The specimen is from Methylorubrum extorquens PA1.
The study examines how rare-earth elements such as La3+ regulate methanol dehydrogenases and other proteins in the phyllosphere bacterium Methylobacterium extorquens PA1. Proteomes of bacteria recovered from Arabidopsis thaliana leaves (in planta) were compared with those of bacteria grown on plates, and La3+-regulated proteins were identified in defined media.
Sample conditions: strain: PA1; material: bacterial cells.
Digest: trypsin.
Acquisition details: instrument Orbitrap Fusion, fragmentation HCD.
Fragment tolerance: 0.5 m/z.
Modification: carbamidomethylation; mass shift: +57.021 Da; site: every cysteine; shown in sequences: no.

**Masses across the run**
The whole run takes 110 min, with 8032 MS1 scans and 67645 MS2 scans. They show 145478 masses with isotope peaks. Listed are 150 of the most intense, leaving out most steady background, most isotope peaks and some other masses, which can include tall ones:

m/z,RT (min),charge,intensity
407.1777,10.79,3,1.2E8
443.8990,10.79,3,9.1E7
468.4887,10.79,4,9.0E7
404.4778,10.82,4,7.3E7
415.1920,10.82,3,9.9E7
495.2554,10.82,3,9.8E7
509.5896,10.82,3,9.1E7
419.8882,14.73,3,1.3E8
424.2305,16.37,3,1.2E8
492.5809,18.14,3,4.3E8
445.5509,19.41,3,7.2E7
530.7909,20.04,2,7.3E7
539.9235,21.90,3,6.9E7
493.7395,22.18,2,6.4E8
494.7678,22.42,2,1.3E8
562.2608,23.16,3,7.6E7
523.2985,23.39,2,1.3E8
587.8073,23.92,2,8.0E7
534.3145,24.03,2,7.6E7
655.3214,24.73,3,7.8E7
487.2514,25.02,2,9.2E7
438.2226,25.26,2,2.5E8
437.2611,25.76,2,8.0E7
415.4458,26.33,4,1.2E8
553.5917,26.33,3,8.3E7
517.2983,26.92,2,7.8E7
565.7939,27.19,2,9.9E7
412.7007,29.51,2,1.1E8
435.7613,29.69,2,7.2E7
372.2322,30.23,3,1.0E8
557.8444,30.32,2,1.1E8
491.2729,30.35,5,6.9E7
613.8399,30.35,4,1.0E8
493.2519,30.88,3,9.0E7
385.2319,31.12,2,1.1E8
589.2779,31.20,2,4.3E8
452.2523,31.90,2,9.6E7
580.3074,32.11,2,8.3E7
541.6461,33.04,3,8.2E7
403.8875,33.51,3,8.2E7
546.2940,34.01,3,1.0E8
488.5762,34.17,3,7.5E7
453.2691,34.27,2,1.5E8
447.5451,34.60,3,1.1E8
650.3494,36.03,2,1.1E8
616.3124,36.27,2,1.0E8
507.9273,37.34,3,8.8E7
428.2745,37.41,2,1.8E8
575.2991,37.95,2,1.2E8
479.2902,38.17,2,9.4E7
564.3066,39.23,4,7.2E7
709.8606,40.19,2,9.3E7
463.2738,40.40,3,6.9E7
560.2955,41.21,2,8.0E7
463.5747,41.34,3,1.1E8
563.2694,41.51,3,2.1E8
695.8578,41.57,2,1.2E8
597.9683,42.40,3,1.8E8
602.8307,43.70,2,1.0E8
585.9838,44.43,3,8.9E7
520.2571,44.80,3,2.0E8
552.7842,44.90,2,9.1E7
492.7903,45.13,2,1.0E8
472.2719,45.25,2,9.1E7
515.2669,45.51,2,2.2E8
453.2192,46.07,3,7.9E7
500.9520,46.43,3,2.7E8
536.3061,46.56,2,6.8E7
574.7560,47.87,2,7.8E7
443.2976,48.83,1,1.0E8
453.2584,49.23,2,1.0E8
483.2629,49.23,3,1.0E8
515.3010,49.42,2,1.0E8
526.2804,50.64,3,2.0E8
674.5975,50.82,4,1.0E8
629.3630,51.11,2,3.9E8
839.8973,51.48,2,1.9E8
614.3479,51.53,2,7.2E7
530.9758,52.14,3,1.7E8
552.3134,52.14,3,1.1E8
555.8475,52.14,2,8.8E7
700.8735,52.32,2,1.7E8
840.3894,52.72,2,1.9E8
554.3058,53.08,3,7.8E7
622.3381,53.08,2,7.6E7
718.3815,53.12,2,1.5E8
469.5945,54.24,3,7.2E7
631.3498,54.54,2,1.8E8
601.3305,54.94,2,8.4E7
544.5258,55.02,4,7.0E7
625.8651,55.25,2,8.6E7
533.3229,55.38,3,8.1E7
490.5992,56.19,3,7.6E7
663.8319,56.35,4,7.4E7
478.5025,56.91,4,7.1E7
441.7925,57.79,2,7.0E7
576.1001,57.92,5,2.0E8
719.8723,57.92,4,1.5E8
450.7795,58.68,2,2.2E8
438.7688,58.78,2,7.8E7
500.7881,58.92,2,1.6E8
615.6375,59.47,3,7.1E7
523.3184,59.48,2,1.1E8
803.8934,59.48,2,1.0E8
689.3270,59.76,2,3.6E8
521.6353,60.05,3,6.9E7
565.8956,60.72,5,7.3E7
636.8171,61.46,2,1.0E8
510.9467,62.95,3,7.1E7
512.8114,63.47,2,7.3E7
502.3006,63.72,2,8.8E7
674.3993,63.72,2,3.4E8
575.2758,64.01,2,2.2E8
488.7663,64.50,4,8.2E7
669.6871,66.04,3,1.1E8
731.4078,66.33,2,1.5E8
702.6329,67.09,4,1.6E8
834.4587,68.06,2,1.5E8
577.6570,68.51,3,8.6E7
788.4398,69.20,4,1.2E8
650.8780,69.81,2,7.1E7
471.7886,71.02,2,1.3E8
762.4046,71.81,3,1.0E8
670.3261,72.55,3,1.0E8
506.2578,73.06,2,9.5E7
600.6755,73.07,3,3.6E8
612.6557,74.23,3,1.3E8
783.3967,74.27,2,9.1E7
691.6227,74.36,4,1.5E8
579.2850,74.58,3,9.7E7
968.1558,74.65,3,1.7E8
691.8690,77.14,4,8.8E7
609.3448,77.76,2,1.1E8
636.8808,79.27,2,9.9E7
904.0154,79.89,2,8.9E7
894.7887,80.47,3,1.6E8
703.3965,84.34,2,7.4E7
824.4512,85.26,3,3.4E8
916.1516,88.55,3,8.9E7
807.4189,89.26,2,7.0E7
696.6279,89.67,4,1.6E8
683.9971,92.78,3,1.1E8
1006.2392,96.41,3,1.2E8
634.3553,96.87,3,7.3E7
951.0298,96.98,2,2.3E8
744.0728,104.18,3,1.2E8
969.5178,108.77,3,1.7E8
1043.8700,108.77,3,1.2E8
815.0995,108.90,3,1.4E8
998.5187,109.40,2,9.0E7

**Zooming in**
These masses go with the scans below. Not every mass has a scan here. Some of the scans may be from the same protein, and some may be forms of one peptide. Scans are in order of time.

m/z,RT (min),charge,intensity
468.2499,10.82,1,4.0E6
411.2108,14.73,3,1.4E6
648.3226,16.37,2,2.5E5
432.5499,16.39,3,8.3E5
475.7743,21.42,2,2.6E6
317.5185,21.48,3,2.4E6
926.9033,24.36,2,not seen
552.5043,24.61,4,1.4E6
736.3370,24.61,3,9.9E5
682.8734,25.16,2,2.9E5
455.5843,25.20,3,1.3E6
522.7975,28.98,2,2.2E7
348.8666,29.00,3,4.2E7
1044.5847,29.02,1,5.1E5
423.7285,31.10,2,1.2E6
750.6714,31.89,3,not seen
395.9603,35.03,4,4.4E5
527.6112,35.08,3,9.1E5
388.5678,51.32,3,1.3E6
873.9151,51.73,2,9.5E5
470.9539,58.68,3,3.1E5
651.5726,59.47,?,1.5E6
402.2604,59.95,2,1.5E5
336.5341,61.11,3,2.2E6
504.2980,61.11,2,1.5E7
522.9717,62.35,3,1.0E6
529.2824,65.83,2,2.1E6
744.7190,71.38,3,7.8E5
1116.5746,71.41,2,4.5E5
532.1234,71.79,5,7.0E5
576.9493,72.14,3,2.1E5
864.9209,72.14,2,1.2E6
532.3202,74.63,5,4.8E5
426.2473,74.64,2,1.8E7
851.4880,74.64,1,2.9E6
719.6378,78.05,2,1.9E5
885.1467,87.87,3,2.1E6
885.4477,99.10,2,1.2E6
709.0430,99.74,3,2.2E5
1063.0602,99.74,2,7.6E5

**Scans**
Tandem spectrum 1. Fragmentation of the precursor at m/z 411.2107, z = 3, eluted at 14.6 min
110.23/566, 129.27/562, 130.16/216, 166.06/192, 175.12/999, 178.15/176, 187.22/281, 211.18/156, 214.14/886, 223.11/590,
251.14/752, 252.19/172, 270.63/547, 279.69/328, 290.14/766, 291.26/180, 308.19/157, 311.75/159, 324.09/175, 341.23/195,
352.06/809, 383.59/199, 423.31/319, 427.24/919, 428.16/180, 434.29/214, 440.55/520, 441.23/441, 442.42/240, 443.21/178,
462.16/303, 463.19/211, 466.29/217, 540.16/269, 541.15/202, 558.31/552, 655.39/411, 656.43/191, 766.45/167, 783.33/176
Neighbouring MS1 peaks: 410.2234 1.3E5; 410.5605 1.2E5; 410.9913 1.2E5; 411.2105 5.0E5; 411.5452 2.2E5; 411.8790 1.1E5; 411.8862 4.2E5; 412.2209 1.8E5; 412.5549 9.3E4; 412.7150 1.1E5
Peak labels:
y1	175.12
y3	427.24
y3^2	214.14
b3	352.06
y2	290.14
b2	251.14
a2	223.11
y4^2	270.63
y7^2	440.55
y5	655.39
y4	540.16
y5 13C	656.43
y3 13C	428.16
y6	783.33
Best hit: HLTPQDIHDR, probability 99%
Protein: Phytoene desaturase (Phytoene dehydrogenase) (ctrI, A0A2N9ANX6, Methylorubrum extorquens)

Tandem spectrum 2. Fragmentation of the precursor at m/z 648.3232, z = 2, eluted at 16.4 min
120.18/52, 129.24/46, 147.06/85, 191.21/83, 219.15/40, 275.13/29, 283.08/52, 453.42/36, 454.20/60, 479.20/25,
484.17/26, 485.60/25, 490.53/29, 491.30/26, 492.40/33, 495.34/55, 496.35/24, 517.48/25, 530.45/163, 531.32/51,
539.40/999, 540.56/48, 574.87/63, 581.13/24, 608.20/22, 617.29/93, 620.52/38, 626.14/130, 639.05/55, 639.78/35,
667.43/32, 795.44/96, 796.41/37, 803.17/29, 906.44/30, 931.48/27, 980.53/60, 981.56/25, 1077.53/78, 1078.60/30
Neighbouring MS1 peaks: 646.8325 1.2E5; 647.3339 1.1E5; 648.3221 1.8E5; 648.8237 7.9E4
Peak labels:
y11^2	539.40
y11-18^2	530.45
y8	795.44
y1	147.06
a2	191.21
y11	1077.53
y12^2	574.87
y10	980.53
y4	495.34
b2	219.15
y8 13C	796.41
y6	667.43
y9-17	906.44
y11 13C	1078.60
y2	275.13
b5-17	484.17
y10 13C	981.56
y4 13C	496.35
Best hit: FAPGQGAGDGYKK, probability 99%
Protein: Phytoene desaturase (Phytoene dehydrogenase) (ctrI, A0A2N9ANX6, Methylorubrum extorquens)

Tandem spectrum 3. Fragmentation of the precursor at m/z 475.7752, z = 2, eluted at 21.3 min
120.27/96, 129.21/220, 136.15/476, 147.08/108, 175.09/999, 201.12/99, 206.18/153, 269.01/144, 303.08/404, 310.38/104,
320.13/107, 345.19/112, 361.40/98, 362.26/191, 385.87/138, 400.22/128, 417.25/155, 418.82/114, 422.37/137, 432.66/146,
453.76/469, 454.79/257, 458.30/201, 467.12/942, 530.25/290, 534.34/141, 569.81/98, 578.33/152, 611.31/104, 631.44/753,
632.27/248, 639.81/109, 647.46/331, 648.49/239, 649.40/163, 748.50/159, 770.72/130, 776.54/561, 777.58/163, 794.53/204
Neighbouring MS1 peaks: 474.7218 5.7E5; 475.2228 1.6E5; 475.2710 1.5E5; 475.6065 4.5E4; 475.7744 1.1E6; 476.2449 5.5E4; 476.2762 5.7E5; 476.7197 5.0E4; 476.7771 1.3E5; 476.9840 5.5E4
Peak labels:
y1	175.09
prec-18^2	467.12
y5	631.44
b6	776.54
b2-17	303.08
b5	647.46
y4	530.25
y5 13C	632.27
b6 13C	777.58
a6	748.50
y3	417.25
b4	534.34
y3-17	400.22
b2	320.13
Best hit: YRTLIER, probability 99%
Protein: Small ribosomal subunit protein uS15 (rpsO, A9W8P9, Methylorubrum extorquens)

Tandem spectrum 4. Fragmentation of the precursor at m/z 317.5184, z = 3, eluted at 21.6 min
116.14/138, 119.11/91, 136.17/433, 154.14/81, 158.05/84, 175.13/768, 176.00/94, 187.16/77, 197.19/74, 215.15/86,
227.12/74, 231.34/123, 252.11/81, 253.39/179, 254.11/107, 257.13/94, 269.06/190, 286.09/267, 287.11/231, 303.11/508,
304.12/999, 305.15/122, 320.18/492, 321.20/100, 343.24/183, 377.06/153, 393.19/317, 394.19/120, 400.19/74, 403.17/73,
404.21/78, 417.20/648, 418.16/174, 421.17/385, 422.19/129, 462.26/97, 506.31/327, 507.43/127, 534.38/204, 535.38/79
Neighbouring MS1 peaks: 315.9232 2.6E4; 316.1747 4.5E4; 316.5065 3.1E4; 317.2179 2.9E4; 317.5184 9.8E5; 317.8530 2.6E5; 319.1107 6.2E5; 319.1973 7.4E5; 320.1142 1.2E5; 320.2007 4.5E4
Same neutral mass as scan 3, at another charge and at about the same time. Shared peaks include that scan's b2, b4, y1 and y3.
Peak labels:
y2	304.12
y1	175.13
y3	417.20
b2-17	303.11
b2	320.18
immonium Y	136.17
b3	421.17
a3	393.19
y2-18	286.09
b4	534.38
y3 13C	418.16
b3 13C	422.19
y1-17	158.05
b4 13C	535.38
b3-17	404.21
y3-17	400.19
b3-18	403.17
Best hit: YRTLIER, probability 99%
Protein: Small ribosomal subunit protein uS15 (rpsO, A9W8P9, Methylorubrum extorquens)

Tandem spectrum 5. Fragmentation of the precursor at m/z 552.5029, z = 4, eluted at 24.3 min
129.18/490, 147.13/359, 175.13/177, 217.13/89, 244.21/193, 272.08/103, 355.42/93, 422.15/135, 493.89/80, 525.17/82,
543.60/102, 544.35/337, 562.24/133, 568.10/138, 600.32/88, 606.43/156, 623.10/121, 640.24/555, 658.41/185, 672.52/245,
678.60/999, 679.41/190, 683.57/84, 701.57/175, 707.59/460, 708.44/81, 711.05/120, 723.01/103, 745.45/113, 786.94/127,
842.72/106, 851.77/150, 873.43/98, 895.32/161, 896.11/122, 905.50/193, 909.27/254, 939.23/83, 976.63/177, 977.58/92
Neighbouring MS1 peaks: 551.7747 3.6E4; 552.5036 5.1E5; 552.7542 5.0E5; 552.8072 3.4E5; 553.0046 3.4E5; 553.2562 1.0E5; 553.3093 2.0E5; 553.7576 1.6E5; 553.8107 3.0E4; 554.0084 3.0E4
Peak labels:
y17^3	678.60
y16^3	640.24
y1-18	129.18
y18^3	707.59
y1	147.13
y15^2 or b16-18^2	909.27
y2	244.21
y11^2	658.41
b2	175.13
y15^3 or b16-18^3	606.43
y14^2	851.77
y14^3	568.10
y13^2	786.94
y10^2	623.10
y6	745.45
b3-18	272.08
y7	873.43
y13^3	525.17
y8^2	493.89
Best hit: SSDTDEEKAEEIQESREPK, probability 99%
Protein: Photosystem reaction center subunit H (BK022_23265, A0A1S1P1D8, Methylorubrum extorquens)

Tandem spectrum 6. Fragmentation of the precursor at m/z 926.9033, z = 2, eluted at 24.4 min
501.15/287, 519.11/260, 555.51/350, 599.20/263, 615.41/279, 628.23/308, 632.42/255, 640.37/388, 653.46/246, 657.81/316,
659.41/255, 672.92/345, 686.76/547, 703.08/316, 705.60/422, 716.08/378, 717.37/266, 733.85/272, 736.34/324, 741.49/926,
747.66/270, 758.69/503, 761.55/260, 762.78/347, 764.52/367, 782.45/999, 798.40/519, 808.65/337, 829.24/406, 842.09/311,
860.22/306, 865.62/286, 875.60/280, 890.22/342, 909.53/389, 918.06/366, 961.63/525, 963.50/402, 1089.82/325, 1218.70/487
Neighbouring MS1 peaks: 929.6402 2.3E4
Peak labels:
y13^2	782.45
y8	961.63
y10	1218.70
b9	963.50
b7	764.52
prec-18^2	918.06
y9	1089.82
y5-17	615.41
y4	519.11
y6	761.55
y5	632.42
Best hit: SSDTDEEKAEEIQESR, probability 99%
Protein: Photosystem reaction center subunit H (BK022_23265, A0A1S1P1D8, Methylorubrum extorquens)

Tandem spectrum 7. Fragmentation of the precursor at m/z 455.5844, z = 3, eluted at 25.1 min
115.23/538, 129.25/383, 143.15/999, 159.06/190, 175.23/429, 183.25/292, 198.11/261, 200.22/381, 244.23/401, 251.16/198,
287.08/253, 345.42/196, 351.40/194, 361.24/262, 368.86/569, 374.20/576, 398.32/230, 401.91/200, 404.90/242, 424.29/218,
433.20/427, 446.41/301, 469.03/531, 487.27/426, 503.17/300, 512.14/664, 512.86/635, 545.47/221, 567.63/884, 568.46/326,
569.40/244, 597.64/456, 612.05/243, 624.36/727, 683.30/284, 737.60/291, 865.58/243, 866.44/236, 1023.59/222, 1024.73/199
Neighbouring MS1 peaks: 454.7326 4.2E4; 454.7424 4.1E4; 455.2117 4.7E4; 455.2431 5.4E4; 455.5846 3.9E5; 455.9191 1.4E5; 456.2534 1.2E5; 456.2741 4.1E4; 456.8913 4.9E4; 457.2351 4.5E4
Peak labels:
b2	143.15
y5	624.36
y10^2	512.14
y3	374.20
a2	115.23
y9^2	469.03
y1	175.23
y8^2	433.20
y4	487.27
y4^2	244.23
y6	737.60
y12^2	612.05
y8	865.58
y7^2	404.90
y10	1023.59
Best hit: AAAQSAGALHLAQR, probability 99%
Protein: Aminotransferase class I/II-fold pyridoxal phosphate-dependent enzyme (KEC54_15985, A0AAX3WBP1, Methylorubrum extorquens)

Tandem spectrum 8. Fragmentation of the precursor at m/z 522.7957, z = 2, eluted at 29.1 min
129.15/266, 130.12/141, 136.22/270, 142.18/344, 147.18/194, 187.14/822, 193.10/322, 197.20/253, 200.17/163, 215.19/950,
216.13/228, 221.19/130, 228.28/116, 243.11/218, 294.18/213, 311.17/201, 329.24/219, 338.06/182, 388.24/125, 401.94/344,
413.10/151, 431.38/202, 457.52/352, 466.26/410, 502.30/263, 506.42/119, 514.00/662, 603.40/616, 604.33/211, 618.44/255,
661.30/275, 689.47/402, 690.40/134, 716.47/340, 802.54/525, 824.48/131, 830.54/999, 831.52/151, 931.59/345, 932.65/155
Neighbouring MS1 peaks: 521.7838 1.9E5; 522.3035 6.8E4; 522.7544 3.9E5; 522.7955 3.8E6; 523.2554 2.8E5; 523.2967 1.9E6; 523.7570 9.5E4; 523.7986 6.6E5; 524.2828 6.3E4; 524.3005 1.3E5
Peak labels:
y7	830.54
b2	215.19
a2	187.14
prec-18^2	514.00
y5	603.40
y8^2	466.26
y8	931.59
y6	716.47
y1-18	129.15
y4	502.30
b2-18	197.20
b3	329.24
y2	294.18
y5 13C	604.33
y3	431.38
b3-18	311.17
y1	147.18
y8 13C	932.65
y7 13C	831.52
Best hit: ITNLTAHFK, probability 99%
Protein: Small ribosomal subunit protein uS15 (rpsO, A9W8P9, Methylorubrum extorquens)

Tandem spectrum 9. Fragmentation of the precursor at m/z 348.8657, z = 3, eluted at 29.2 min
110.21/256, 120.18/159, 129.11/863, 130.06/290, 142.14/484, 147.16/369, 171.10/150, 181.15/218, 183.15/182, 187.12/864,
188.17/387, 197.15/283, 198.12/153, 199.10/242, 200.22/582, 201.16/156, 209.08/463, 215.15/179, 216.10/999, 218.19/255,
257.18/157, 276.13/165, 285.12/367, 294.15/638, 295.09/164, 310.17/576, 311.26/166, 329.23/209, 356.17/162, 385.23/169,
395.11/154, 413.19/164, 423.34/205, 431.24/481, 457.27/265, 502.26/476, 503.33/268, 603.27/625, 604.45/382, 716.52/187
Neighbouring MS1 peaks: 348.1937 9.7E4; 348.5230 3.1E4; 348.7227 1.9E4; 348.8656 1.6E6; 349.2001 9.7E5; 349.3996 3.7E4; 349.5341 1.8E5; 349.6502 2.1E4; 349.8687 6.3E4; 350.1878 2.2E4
The same neutral mass as scan 8, at another charge and at about the same time. Shared peaks include scan 8's b2, b3, y1, y2, y3, y4, y5 and y6.
Peak labels:
y3^2	216.10
a2	187.12
y1-18	129.11
y2	294.15
y5	603.27
y3	431.24
y4	502.26
y1	147.16
b2-18	197.15
y8-18^2	457.27
immonium H	110.21
b3	329.23
y6	716.52
b2	215.15
y2-18	276.13
y3-18	413.19
immonium F	120.18
Best hit: ITNLTAHFK, probability 99%
Protein: Small ribosomal subunit protein uS15 (rpsO, A9W8P9, Methylorubrum extorquens)

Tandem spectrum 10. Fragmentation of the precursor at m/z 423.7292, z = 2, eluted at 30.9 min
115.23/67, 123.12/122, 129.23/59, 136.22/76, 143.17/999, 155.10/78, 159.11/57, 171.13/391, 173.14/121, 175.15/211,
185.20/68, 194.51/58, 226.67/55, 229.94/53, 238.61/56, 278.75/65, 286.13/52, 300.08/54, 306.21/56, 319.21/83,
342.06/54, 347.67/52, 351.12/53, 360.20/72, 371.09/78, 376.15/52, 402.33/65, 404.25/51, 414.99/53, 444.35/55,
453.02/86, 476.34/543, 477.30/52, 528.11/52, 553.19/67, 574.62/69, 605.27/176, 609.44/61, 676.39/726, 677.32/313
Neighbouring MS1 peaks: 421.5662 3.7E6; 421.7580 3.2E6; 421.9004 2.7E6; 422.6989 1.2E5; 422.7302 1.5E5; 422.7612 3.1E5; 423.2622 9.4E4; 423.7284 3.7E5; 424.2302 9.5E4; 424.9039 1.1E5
Peak labels:
a2	143.17
y6	676.39
y4	476.34
b2	171.13
y6 13C	677.32
y1	175.15
y5	605.27
y3-17	402.33
y4^2	238.61
y2	306.21
y4 13C	477.30
Best hit: AVAEGLMR, probability 98%
Protein: Phytoene desaturase (Phytoene dehydrogenase) (ctrI, A0A2N9ANX6, Methylorubrum extorquens)

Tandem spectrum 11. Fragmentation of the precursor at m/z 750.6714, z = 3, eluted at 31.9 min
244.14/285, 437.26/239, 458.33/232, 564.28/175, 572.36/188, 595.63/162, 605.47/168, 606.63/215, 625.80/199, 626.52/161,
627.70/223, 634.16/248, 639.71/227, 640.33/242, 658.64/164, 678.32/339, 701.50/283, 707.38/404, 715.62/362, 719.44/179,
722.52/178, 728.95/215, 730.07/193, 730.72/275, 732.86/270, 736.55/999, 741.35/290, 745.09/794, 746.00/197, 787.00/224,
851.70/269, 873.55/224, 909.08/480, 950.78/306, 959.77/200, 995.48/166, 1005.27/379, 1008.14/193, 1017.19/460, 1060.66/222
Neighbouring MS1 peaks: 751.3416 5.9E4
Compared with scan 5, this peptide measures about 43.01 Da heavier. Recurring here: scan 5's y2, y7, y11^2, y13^2, y14^2, y16^3 and y18^3.
Peak labels:
y15^2	909.08
y17^2	1017.19
y18^3	707.38
b6	678.32
y2	244.14
y14^2	851.70
y16^3	640.33
y7^2	437.26
y7	873.55
y13^2	787.00
y18^2	1060.66
y15^3	606.63
y16^2	959.77
y17-18^2	1008.14
y12^2	722.52
y11^2	658.64
Best hit: [Carbamyl]-SSDTDEEKAEEIQESREPK, probability 85% / none of these, probability 15%
Protein: Photosystem reaction center subunit H (BK022_23265, A0A1S1P1D8, Methylorubrum extorquens)

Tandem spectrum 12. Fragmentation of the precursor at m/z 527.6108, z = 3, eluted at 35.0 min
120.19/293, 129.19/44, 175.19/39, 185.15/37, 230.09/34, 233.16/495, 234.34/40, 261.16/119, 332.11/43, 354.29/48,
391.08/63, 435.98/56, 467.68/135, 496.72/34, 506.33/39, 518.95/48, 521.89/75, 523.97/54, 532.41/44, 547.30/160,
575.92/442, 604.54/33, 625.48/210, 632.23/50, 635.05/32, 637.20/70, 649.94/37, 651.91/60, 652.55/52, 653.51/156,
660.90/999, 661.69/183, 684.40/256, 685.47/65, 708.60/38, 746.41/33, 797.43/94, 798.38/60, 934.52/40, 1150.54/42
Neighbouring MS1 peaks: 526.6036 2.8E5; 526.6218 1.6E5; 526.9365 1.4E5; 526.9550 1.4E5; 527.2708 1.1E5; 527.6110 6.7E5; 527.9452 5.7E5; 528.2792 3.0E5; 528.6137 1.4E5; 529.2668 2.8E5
Peak labels:
y12^2	660.90
a2	233.16
y10^2	575.92
immonium F	120.19
y6	684.40
y11^2	625.48
y5	547.30
y8^2	467.68
b2	261.16
y7	797.43
y6 13C	685.47
y7 13C	798.38
y12-18^2	651.91
y9^2	532.41
b3	332.11
y10	1150.54
y8	934.52
y1	175.19
Best hit: FIAVSEHLHGVSER, probability 99%
Protein: Phytoene desaturase (Phytoene dehydrogenase) (ctrI, A0A2N9ANX6, Methylorubrum extorquens)

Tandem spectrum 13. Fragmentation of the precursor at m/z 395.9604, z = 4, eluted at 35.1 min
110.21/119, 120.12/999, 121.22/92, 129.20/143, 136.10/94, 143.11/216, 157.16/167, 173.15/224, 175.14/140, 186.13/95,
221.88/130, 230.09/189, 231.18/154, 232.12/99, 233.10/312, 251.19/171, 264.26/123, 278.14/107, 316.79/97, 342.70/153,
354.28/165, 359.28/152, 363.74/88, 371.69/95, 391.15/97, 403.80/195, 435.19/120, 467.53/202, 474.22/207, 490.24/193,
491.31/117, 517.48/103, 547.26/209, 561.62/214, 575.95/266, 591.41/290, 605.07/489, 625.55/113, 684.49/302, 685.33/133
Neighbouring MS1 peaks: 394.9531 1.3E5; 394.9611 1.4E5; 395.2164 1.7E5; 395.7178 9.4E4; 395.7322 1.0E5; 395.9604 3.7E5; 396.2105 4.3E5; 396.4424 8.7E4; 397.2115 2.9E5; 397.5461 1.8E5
The same neutral mass as scan 12, at another charge and at about the same time. Recurring here: that scan's y1, y5, y6, y10^2 and y11^2.
Peak labels:
immonium F	120.12
a2	233.10
y6	684.49
y10^2	575.95
y5	547.26
y4	490.24
y1-18	157.16
y1	175.14
y6 13C	685.33
immonium H	110.21
y11^2	625.55
y3	391.15
Best hit: FIAVSEHLHGVSER, probability 99%
Protein: Phytoene desaturase (Phytoene dehydrogenase) (ctrI, A0A2N9ANX6, Methylorubrum extorquens)

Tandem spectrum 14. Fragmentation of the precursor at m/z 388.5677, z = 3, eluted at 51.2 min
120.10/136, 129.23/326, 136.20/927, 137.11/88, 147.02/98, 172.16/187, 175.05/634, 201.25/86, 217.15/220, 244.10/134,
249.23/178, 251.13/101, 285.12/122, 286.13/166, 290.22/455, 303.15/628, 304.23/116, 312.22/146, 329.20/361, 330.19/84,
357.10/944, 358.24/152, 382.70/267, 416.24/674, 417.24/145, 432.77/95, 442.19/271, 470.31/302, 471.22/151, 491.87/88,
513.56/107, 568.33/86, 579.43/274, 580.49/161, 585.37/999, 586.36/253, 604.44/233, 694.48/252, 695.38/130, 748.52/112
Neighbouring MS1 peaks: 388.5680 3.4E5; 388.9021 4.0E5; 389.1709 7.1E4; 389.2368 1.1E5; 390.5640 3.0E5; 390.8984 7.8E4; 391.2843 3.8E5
Peak labels:
b5	585.37
b3	357.10
immonium Y	136.20
y3	416.24
y1	175.05
y2	303.15
y4^2	290.22
a3	329.20
a1	129.23
b4	470.31
y4	579.43
prec-18^3	382.70
b5 13C	586.36
y5	694.48
y2-17	286.13
b3 13C	358.24
y3 13C	417.24
b2	244.10
y5 13C	695.38
b6	748.52
Best hit: RSLLDYLKR, probability 99%
Protein: Small ribosomal subunit protein uS15 (rpsO, A9W8P9, Methylorubrum extorquens)

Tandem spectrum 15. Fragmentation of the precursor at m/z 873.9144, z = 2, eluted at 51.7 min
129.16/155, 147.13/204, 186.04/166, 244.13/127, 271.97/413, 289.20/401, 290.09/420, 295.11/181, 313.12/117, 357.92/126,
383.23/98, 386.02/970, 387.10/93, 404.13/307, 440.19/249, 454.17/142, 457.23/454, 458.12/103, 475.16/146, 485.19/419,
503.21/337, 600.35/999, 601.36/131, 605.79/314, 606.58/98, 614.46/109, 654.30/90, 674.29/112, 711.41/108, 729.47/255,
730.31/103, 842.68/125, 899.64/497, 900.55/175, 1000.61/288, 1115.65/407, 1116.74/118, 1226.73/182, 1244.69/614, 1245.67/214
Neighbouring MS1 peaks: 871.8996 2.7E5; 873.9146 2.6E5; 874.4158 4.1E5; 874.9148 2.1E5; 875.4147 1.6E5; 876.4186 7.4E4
Peak labels:
y6	600.35
y12	1244.69
y9	899.64
b2	290.09
b4-18	485.19
y11	1115.65
y3	289.20
b4	503.21
b3	404.13
y10	1000.61
y7	729.47
y12 13C	1245.67
y1	147.13
y12-18	1226.73
y9 13C	900.55
y1-18	129.16
a4	475.16
y6 13C	601.36
y8	842.68
y11 13C	1116.74
y7-18	711.41
Best hit: ECNVEDTGLEPTIAAK, probability 99%
Protein: Photosystem reaction center subunit H (BK022_23265, A0A1S1P1D8, Methylorubrum extorquens)

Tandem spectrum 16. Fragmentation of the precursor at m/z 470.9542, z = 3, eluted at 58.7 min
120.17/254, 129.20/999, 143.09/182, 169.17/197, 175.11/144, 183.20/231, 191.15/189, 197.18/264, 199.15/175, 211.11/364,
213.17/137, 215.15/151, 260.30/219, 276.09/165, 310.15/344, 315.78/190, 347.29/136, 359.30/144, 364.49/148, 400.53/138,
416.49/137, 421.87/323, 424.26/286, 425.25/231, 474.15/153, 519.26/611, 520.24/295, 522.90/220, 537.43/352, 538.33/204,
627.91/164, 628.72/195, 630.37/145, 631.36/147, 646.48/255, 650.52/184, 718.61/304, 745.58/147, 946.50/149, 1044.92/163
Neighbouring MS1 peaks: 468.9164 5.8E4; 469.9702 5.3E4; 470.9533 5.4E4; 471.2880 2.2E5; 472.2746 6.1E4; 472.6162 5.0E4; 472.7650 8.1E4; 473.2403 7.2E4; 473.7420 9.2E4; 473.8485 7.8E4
Peak labels:
a2 or y1-18	129.20
y4	519.26
y6	718.61
immonium F	120.17
y9^2	522.90
y4^2	260.30
y11^2	627.91
y5-17	630.37
y7^2	416.49
b7^2	347.29
Best hit: GVPLVNIAQPFKK, probability 99%
Protein: Thiamine pyrimidine synthase (TK0001_4247, A0A2N9AU56, Methylorubrum extorquens)

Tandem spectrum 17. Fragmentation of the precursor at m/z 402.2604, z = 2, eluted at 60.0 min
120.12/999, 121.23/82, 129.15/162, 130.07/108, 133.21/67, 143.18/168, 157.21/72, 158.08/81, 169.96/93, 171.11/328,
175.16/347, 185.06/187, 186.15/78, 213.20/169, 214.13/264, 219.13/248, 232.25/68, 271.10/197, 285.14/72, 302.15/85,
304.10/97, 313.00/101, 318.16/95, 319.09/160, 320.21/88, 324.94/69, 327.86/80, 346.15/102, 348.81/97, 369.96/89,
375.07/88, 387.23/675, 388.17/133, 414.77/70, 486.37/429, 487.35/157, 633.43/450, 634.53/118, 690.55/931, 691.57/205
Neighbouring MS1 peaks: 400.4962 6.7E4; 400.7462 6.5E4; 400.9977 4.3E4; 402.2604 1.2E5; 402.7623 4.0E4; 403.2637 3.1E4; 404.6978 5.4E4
Peak labels:
immonium F	120.12
y6	690.55
y3	387.23
y5	633.43
y4	486.37
y1	175.16
b2	171.11
y6 13C	691.57
a2	143.18
y4 13C	487.35
y3 13C	388.17
y5 13C	634.53
b3	318.16
y1-17	158.08
y1-18	157.21
Best hit: IGFVVLR, probability 99%
Protein: Chemotaxis protein (BK022_16925, A0A1S1P560, Methylorubrum extorquens)

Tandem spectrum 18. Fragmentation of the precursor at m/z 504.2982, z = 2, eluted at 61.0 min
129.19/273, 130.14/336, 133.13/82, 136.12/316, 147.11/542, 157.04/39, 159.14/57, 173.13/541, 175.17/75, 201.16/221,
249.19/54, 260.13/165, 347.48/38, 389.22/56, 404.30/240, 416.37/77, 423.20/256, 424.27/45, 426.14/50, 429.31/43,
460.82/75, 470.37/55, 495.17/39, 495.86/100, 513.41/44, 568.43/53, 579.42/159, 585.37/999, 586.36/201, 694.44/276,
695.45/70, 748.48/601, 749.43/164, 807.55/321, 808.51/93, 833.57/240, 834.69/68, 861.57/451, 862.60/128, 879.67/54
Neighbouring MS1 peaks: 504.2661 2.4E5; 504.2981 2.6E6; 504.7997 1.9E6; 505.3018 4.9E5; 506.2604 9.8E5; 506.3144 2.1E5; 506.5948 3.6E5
Compared with scan 14, this peptide measures about 156.10 Da lighter. Recurring here: that scan's b4, b5 and b6. Shifted by that mass: that scan's y2 to 147.11 (y1 here), y3 to 260.13 (y2 here), y4 to 423.20 (y3 here).
Peak labels:
b5	585.37
b6	748.48
y1	147.11
b7	861.57
y1-17	130.14
immonium Y	136.12
a1 or y1-18	129.19
y3	423.20
y7-18 or a7	833.57
b5 13C	586.36
y2	260.13
b6 13C	749.43
b7 13C	862.60
b4	470.37
b5-17	568.43
y3 13C	424.27
Best hit: RSLLDYLK, probability 90% / SLLDYLKR, probability 5%
Another sequence also explains some of the peaks.
Protein: Small ribosomal subunit protein uS15 (rpsO, A9W8P9, Methylorubrum extorquens)

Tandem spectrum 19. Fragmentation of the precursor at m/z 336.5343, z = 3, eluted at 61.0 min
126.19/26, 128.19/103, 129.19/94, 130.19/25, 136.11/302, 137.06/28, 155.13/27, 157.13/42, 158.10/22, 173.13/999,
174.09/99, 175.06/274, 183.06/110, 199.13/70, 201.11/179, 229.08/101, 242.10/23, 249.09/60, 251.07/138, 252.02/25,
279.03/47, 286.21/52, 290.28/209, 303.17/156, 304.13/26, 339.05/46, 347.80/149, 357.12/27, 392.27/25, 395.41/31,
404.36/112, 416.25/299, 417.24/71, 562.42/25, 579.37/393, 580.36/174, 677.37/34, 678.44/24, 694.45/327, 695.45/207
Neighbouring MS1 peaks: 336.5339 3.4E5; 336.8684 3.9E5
Relative to scan 14, this peptide measures about 156.10 Da lighter. Recurring here: that scan's y1, y2, y3, y4, y4^2 and y5. Shifted by that mass: scan 14's b3 to 201.11 (b2 here).
Peak labels:
a2	173.13
y4	579.37
y5	694.45
immonium Y	136.11
y3	416.25
y1	175.06
y4^2	290.28
b2	201.11
y4 13C	580.36
y2	303.17
y5^2	347.80
y6^2	404.36
b2-18	183.06
y1-18	157.13
Best hit: SLLDYLKR, probability 99%
Protein: Small ribosomal subunit protein uS15 (rpsO, A9W8P9, Methylorubrum extorquens)

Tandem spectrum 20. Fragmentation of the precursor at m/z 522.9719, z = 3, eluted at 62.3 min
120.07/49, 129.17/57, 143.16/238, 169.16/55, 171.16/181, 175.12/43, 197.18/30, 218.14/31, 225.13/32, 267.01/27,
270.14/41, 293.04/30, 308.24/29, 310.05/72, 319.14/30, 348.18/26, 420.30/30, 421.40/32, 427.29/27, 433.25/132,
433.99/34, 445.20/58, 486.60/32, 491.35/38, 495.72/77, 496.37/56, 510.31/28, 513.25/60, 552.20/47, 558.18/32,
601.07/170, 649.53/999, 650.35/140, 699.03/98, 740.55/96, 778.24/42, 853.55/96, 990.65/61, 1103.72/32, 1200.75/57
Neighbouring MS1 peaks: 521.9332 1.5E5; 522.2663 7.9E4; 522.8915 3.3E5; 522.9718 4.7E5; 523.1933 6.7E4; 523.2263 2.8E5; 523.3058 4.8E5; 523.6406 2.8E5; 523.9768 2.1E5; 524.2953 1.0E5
Peak labels:
y11^2	649.53
a2	143.16
b2	171.16
y10^2	601.07
y3-18 or y11^3	433.25
y12^2	699.03
y7	853.55
y6	740.55
y8^2	495.72
y8	990.65
y10	1200.75
y1	175.12
y9	1103.72
y7^2	427.29
Best hit: AVVPPLHLSTTYLR, probability 99%
Protein: Aminotransferase class I/II-fold pyridoxal phosphate-dependent enzyme (KEC54_15985, A0AAX3WBP1, Methylorubrum extorquens)

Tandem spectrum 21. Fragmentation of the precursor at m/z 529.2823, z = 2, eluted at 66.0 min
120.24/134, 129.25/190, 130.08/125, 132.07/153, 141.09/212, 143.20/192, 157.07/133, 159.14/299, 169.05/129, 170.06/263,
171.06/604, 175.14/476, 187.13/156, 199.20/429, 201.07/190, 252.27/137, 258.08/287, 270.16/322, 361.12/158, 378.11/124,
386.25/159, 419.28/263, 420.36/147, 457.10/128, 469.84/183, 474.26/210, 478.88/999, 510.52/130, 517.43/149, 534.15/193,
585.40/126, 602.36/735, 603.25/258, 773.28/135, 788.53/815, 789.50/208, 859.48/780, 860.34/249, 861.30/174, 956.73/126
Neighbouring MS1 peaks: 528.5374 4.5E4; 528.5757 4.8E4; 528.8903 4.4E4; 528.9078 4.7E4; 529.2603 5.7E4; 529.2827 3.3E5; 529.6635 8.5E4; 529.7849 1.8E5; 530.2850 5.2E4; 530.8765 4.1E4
Peak labels:
y7^2	478.88
y5	788.53
y6	859.48
y4	602.36
a2	171.06
y1	175.14
b2	199.20
b3	270.16
immonium W	159.14
y4 13C	603.25
y6 13C	860.34
y3	474.26
y5 13C	789.50
y2	361.12
b3-18	252.27
y1-18	157.07
Best hit: TPAWQIWR, probability 99%
Protein: Signal peptidase I (lepB, A0AAX3WNU3, Methylorubrum extorquens)

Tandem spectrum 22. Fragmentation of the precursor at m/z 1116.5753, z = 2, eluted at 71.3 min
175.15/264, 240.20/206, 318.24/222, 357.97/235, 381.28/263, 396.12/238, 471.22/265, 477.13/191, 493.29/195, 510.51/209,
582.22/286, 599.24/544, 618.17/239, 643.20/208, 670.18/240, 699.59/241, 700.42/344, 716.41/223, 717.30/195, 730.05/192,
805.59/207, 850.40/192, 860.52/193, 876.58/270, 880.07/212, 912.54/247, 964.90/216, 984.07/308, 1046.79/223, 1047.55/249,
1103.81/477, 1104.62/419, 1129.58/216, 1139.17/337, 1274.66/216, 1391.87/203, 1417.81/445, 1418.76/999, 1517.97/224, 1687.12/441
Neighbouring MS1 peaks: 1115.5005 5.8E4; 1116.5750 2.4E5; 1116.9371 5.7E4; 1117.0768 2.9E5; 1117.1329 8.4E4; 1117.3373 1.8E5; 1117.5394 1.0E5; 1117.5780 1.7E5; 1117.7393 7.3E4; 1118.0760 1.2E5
Peak labels:
b7-18	599.24
y12	1103.81
y16	1417.81
y19	1687.12
y12 13C	1104.62
y7-18	700.42
y9	876.58
y1	175.15
b8-17	699.59
b8	716.41
y11	1046.79
b13	1129.58
y8	805.59
Best hit: SQGSSVAVVGSGLGGLASACVAAAR, probability 90%
Protein: Phytoene desaturase (Phytoene dehydrogenase) (ctrI, A0A2N9ANX6, Methylorubrum extorquens)

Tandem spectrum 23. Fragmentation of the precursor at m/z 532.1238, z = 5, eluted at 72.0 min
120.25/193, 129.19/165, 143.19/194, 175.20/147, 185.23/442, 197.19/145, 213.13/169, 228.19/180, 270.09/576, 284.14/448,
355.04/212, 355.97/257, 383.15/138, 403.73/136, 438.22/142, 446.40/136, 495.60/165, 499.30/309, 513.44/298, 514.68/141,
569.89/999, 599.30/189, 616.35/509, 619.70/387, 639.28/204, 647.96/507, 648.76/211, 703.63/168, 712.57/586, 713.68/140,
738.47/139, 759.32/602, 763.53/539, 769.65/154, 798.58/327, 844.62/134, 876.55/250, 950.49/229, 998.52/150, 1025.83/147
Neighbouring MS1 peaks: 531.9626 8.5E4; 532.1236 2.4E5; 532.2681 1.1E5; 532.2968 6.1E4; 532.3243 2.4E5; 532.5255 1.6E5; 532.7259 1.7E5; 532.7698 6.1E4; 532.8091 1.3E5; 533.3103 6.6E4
Peak labels:
y10^2	569.89
y13^2	712.57
b3	270.09
y12^2	647.96
a2	185.23
y11^2	619.70
y7	798.58
y4	499.30
y9^2 or y14^3	513.44
b9-17	876.55
b2	213.13
y13-18^2	703.63
y9	1025.83
y1	175.20
b4	383.15
Best hit: VIGLPGDKIQVIEGVLNINGKPVKR, probability 90%
Protein: Signal peptidase I (lepB, A0AAX3WNU3, Methylorubrum extorquens)

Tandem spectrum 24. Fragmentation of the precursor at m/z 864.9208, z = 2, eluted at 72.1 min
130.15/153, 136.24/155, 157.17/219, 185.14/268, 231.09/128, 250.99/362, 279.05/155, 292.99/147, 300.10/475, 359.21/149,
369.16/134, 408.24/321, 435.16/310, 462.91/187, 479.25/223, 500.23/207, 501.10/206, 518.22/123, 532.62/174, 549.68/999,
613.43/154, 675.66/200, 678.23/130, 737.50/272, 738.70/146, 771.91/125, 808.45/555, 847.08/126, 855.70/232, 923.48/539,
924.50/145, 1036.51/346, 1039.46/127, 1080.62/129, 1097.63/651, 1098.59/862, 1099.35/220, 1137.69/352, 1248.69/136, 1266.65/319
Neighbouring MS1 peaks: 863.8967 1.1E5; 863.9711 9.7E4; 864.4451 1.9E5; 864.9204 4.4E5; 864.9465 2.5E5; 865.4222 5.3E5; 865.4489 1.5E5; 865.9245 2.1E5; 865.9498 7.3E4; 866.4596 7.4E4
Peak labels:
y7	808.45
y8	923.48
b3	300.10
y10	1137.69
y9	1036.51
y11	1266.65
a4	435.16
y6	737.50
b2	185.14
a2	157.17
immonium Y	136.24
y1-17	130.15
y8 13C	924.50
y11-18	1248.69
Best hit: IADYETLDAFDQTVK, probability 99%
Protein: Signal peptidase I (lepB, A0AAX3WNU3, Methylorubrum extorquens)

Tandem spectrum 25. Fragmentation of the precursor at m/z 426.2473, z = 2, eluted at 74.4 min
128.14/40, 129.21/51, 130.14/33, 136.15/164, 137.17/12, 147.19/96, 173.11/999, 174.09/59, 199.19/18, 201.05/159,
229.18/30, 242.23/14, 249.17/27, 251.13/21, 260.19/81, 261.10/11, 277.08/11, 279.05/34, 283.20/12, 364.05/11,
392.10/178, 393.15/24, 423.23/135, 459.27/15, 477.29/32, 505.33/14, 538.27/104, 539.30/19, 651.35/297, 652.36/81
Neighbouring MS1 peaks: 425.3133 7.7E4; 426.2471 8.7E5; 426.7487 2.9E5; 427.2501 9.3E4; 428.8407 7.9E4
Compared with scan 19, the neutral mass is about 156.10 Da lighter. Recurring here: scan 19's b2. Moved by the same mass: that scan's y2 to 147.19 (y1 here), y3 to 260.19 (y2 here), y4 to 423.23 (y3 here), y5 to 538.27 (y4 here).
Peak labels:
a2	173.11
y5	651.35
immonium Y	136.15
b2	201.05
y3	423.23
y4	538.27
y1	147.19
y2	260.19
y5 13C	652.36
y1-18	129.21
y4 13C	539.30
Best hit: SLLDYLK, probability 99%
Protein: Small ribosomal subunit protein uS15 (rpsO, A9W8P9, Methylorubrum extorquens)

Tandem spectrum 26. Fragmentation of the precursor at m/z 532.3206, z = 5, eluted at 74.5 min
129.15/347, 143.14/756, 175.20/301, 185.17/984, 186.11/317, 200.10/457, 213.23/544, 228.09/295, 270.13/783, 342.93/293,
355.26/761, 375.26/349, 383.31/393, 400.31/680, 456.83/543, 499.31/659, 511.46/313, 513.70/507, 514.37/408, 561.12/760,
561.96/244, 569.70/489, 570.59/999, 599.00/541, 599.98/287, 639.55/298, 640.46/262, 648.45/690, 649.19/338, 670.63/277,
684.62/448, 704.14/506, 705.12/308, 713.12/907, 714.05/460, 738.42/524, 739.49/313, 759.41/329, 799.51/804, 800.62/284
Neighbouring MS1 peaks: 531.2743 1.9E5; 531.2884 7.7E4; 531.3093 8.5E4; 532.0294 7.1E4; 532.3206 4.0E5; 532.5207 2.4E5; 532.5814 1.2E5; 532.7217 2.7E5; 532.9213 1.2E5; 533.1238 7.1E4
Against scan 23, the neutral mass is about 0.98 Da heavier. Shared peaks include that scan's b2, b3, b4, y1, y4 and y12^2.
Peak labels:
a2	185.17
y13^2	713.12
y7	799.51
b3	270.13
y12^2	648.45
y4	499.31
b2	213.23
y6	684.62
b4	383.31
b10^2	511.46
y1	175.20
y12-18^2	639.55
y6^2	342.93
y7 13C	800.62
Best hit: VIGLPGDKIQVIEGVLNIN[Deamidated]GKPVKR, probability 98%
Protein: Signal peptidase I (lepB, A0AAX3WNU3, Methylorubrum extorquens)

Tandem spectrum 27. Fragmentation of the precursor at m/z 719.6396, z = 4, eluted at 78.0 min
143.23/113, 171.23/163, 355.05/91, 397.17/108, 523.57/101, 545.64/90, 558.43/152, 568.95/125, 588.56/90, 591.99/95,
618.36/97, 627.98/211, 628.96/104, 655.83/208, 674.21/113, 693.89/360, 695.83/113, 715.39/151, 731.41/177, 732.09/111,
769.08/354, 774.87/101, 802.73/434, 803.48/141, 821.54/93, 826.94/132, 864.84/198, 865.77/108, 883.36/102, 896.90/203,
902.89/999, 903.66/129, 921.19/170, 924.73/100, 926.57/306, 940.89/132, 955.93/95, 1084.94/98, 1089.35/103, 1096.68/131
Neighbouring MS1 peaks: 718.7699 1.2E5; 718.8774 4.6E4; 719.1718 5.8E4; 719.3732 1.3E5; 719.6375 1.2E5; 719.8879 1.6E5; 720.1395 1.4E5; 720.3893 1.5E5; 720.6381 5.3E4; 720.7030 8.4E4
Peak labels: no assignments
Best hit: no peptide assigned

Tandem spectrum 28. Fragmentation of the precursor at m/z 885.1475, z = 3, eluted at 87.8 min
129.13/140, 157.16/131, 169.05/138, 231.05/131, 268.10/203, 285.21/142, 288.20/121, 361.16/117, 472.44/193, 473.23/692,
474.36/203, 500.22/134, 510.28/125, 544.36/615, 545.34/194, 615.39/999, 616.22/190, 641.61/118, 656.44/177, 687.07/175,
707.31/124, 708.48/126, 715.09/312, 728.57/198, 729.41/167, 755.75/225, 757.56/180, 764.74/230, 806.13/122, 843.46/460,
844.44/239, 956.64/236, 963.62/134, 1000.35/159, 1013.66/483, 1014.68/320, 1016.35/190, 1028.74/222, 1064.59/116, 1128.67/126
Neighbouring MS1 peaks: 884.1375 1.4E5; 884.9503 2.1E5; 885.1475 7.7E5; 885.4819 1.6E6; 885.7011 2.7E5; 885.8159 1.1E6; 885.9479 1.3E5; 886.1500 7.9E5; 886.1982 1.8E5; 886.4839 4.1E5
Peak labels:
y6	615.39
y4	473.23
y5	544.36
y10	1013.66
y8	843.46
y10 13C	1014.68
b14^2	715.09
y8 13C	844.44
y9	956.64
b15^2	764.74
y4 13C	474.36
y7	728.57
y5 13C	545.34
y6 13C	616.22
b8	757.56
b7	656.44
b19^2	963.62
a2 or y1-18	157.16
b5-18	510.28
y2	288.20
b13-18^2	641.61
Best hit: LATELGATMKPADEVLGLDIAAGQLR, probability 99%
Protein: Phytoene desaturase (Phytoene dehydrogenase) (ctrI, A0A2N9ANX6, Methylorubrum extorquens)

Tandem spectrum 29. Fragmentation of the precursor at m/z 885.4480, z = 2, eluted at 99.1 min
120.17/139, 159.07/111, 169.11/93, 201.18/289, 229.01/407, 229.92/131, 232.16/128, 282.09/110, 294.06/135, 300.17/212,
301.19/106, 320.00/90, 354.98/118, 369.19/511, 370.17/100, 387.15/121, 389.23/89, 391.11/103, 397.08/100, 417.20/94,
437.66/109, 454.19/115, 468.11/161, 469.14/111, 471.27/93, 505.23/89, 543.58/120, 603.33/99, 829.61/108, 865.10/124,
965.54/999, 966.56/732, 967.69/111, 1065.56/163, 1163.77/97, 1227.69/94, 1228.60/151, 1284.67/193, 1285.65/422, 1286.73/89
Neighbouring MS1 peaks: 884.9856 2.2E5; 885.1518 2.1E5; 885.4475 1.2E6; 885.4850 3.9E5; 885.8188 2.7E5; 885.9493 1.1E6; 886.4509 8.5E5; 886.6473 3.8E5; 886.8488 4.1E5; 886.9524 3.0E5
Peak labels:
y8	965.54
y8 13C	966.56
b4-18	369.19
b2	229.01
a2	201.18
b3	300.17
y11	1284.67
immonium F	120.17
y2	232.16
b4	387.15
b3-18	282.09
b4-18 13C	370.17
y10	1227.69
Best hit: DLASVGYVPFENFVGR, probability 90%
Protein: Signal peptidase I (lepB, A0AAX3WNU3, Methylorubrum extorquens)

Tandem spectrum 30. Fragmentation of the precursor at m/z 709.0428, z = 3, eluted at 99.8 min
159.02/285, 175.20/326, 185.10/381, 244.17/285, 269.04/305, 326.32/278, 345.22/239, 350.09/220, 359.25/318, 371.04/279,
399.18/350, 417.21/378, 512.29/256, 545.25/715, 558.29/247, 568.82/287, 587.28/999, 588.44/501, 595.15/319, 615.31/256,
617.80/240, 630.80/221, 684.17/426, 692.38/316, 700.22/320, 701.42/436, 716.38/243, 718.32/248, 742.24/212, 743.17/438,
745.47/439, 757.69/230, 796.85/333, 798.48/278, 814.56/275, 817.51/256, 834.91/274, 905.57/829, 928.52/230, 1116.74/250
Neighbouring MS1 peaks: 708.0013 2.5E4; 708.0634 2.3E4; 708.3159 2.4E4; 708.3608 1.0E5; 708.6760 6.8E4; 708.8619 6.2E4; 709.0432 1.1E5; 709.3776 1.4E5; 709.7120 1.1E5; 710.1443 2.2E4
Peak labels:
y8	905.57
y5	545.25
y7	745.47
y14^2	743.17
a2	185.10
b3	399.18
y1	175.20
y3	359.25
y13^2	692.38
immonium W	159.02
y15-18^2	798.48
y11^2	615.31
b4	512.29
b15-18^2	817.51
y10^2	558.29
b6	742.24
Best hit: LVWIETPGNPLCTVADIAR, probability 99%
Protein: Aminotransferase class I/II-fold pyridoxal phosphate-dependent enzyme (KEC54_15985, A0AAX3WBP1, Methylorubrum extorquens)

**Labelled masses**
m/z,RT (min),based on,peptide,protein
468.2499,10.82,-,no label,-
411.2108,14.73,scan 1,HLTPQDIHDR,ctrI
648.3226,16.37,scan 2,FAPGQGAGDGYKK,ctrI
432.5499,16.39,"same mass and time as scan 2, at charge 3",FAPGQGAGDGYKK,ctrI
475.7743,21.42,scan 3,YRTLIER,rpsO
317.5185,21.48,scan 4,YRTLIER,rpsO
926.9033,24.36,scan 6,SSDTDEEKAEEIQESR,Photosystem reaction center subunit H (A0A1S1P1D8)
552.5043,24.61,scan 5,SSDTDEEKAEEIQESREPK,Photosystem reaction center subunit H (A0A1S1P1D8)
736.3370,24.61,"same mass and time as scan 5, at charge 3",SSDTDEEKAEEIQESREPK,Photosystem reaction center subunit H (A0A1S1P1D8)
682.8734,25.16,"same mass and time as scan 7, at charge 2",AAAQSAGALHLAQR,Aminotransferase class I/II-fold pyridoxal phosphate-dependent enzyme (A0AAX3WBP1)
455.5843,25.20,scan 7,AAAQSAGALHLAQR,Aminotransferase class I/II-fold pyridoxal phosphate-dependent enzyme (A0AAX3WBP1)
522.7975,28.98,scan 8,ITNLTAHFK,rpsO
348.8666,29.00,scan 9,ITNLTAHFK,rpsO
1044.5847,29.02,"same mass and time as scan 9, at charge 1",ITNLTAHFK,rpsO
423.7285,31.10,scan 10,AVAEGLMR,ctrI
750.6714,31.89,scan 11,[Carbamyl]-SSDTDEEKAEEIQESREPK,Photosystem reaction center subunit H (A0A1S1P1D8)
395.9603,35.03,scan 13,FIAVSEHLHGVSER,ctrI
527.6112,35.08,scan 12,FIAVSEHLHGVSER,ctrI
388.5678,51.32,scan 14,RSLLDYLKR,rpsO
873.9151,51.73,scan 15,ECNVEDTGLEPTIAAK,Photosystem reaction center subunit H (A0A1S1P1D8)
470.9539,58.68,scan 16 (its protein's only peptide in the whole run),GVPLVNIAQPFKK,Thiamine pyrimidine synthase (A0A2N9AU56) (rests on one peptide)
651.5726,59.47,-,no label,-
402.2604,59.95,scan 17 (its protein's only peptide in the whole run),IGFVVLR,Chemotaxis protein (A0A1S1P560) (rests on one peptide)
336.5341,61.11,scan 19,SLLDYLKR,rpsO
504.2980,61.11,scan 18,RSLLDYLK,rpsO
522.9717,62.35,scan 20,AVVPPLHLSTTYLR,Aminotransferase class I/II-fold pyridoxal phosphate-dependent enzyme (A0AAX3WBP1)
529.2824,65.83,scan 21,TPAWQIWR,lepB
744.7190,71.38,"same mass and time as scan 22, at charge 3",SQGSSVAVVGSGLGGLASACVAAAR,ctrI
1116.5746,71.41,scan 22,SQGSSVAVVGSGLGGLASACVAAAR,ctrI
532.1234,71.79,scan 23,VIGLPGDKIQVIEGVLNINGKPVKR,lepB
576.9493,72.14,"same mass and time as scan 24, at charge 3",IADYETLDAFDQTVK,lepB
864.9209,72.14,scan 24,IADYETLDAFDQTVK,lepB
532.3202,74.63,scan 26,VIGLPGDKIQVIEGVLNIN[Deamidated]GKPVKR,lepB
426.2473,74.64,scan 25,SLLDYLK,rpsO
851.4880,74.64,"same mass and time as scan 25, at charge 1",SLLDYLK,rpsO
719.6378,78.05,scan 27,no label,-
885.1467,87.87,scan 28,LATELGATMKPADEVLGLDIAAGQLR,ctrI
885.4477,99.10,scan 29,DLASVGYVPFENFVGR,lepB
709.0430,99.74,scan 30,LVWIETPGNPLCTVADIAR,Aminotransferase class I/II-fold pyridoxal phosphate-dependent enzyme (A0AAX3WBP1)
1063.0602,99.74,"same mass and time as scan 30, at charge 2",LVWIETPGNPLCTVADIAR,Aminotransferase class I/II-fold pyridoxal phosphate-dependent enzyme (A0AAX3WBP1)

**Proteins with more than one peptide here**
- Scans 1, 2, 10, 12, 13, 22 and 28: 6 peptides of Phytoene desaturase (Phytoene dehydrogenase) (ctrI, A0A2N9ANX6, Methylorubrum extorquens). These scans cover residues 2-26, 116-142, 235-268 and 427-436 of its 512 residues.
- Scans 3, 4, 8, 9, 14, 18, 19 and 25: 6 peptides of Small ribosomal subunit protein uS15 (rpsO, A9W8P9, Methylorubrum extorquens). These scans cover residues 36-44, 64-72 and 78-84 of its 89 residues.
- Scans 5, 6, 11 and 15: 3 peptides of Photosystem reaction center subunit H (BK022_23265, A0A1S1P1D8, Methylorubrum extorquens). These scans cover residues 21-36 and 91-109 of its 119 residues.
- Scans 7, 20 and 30: 3 peptides of Aminotransferase class I/II-fold pyridoxal phosphate-dependent enzyme (KEC54_15985, A0AAX3WBP1, Methylorubrum extorquens). These scans cover residues 43-56, 163-181 and 276-289 of its 405 residues.
- Scans 21, 23, 24, 26 and 29: 4 peptides of Signal peptidase I (lepB, A0AAX3WNU3, Methylorubrum extorquens). These scans cover residues 124-148, 151-165, 219-234 and 246-253 of its 268 residues.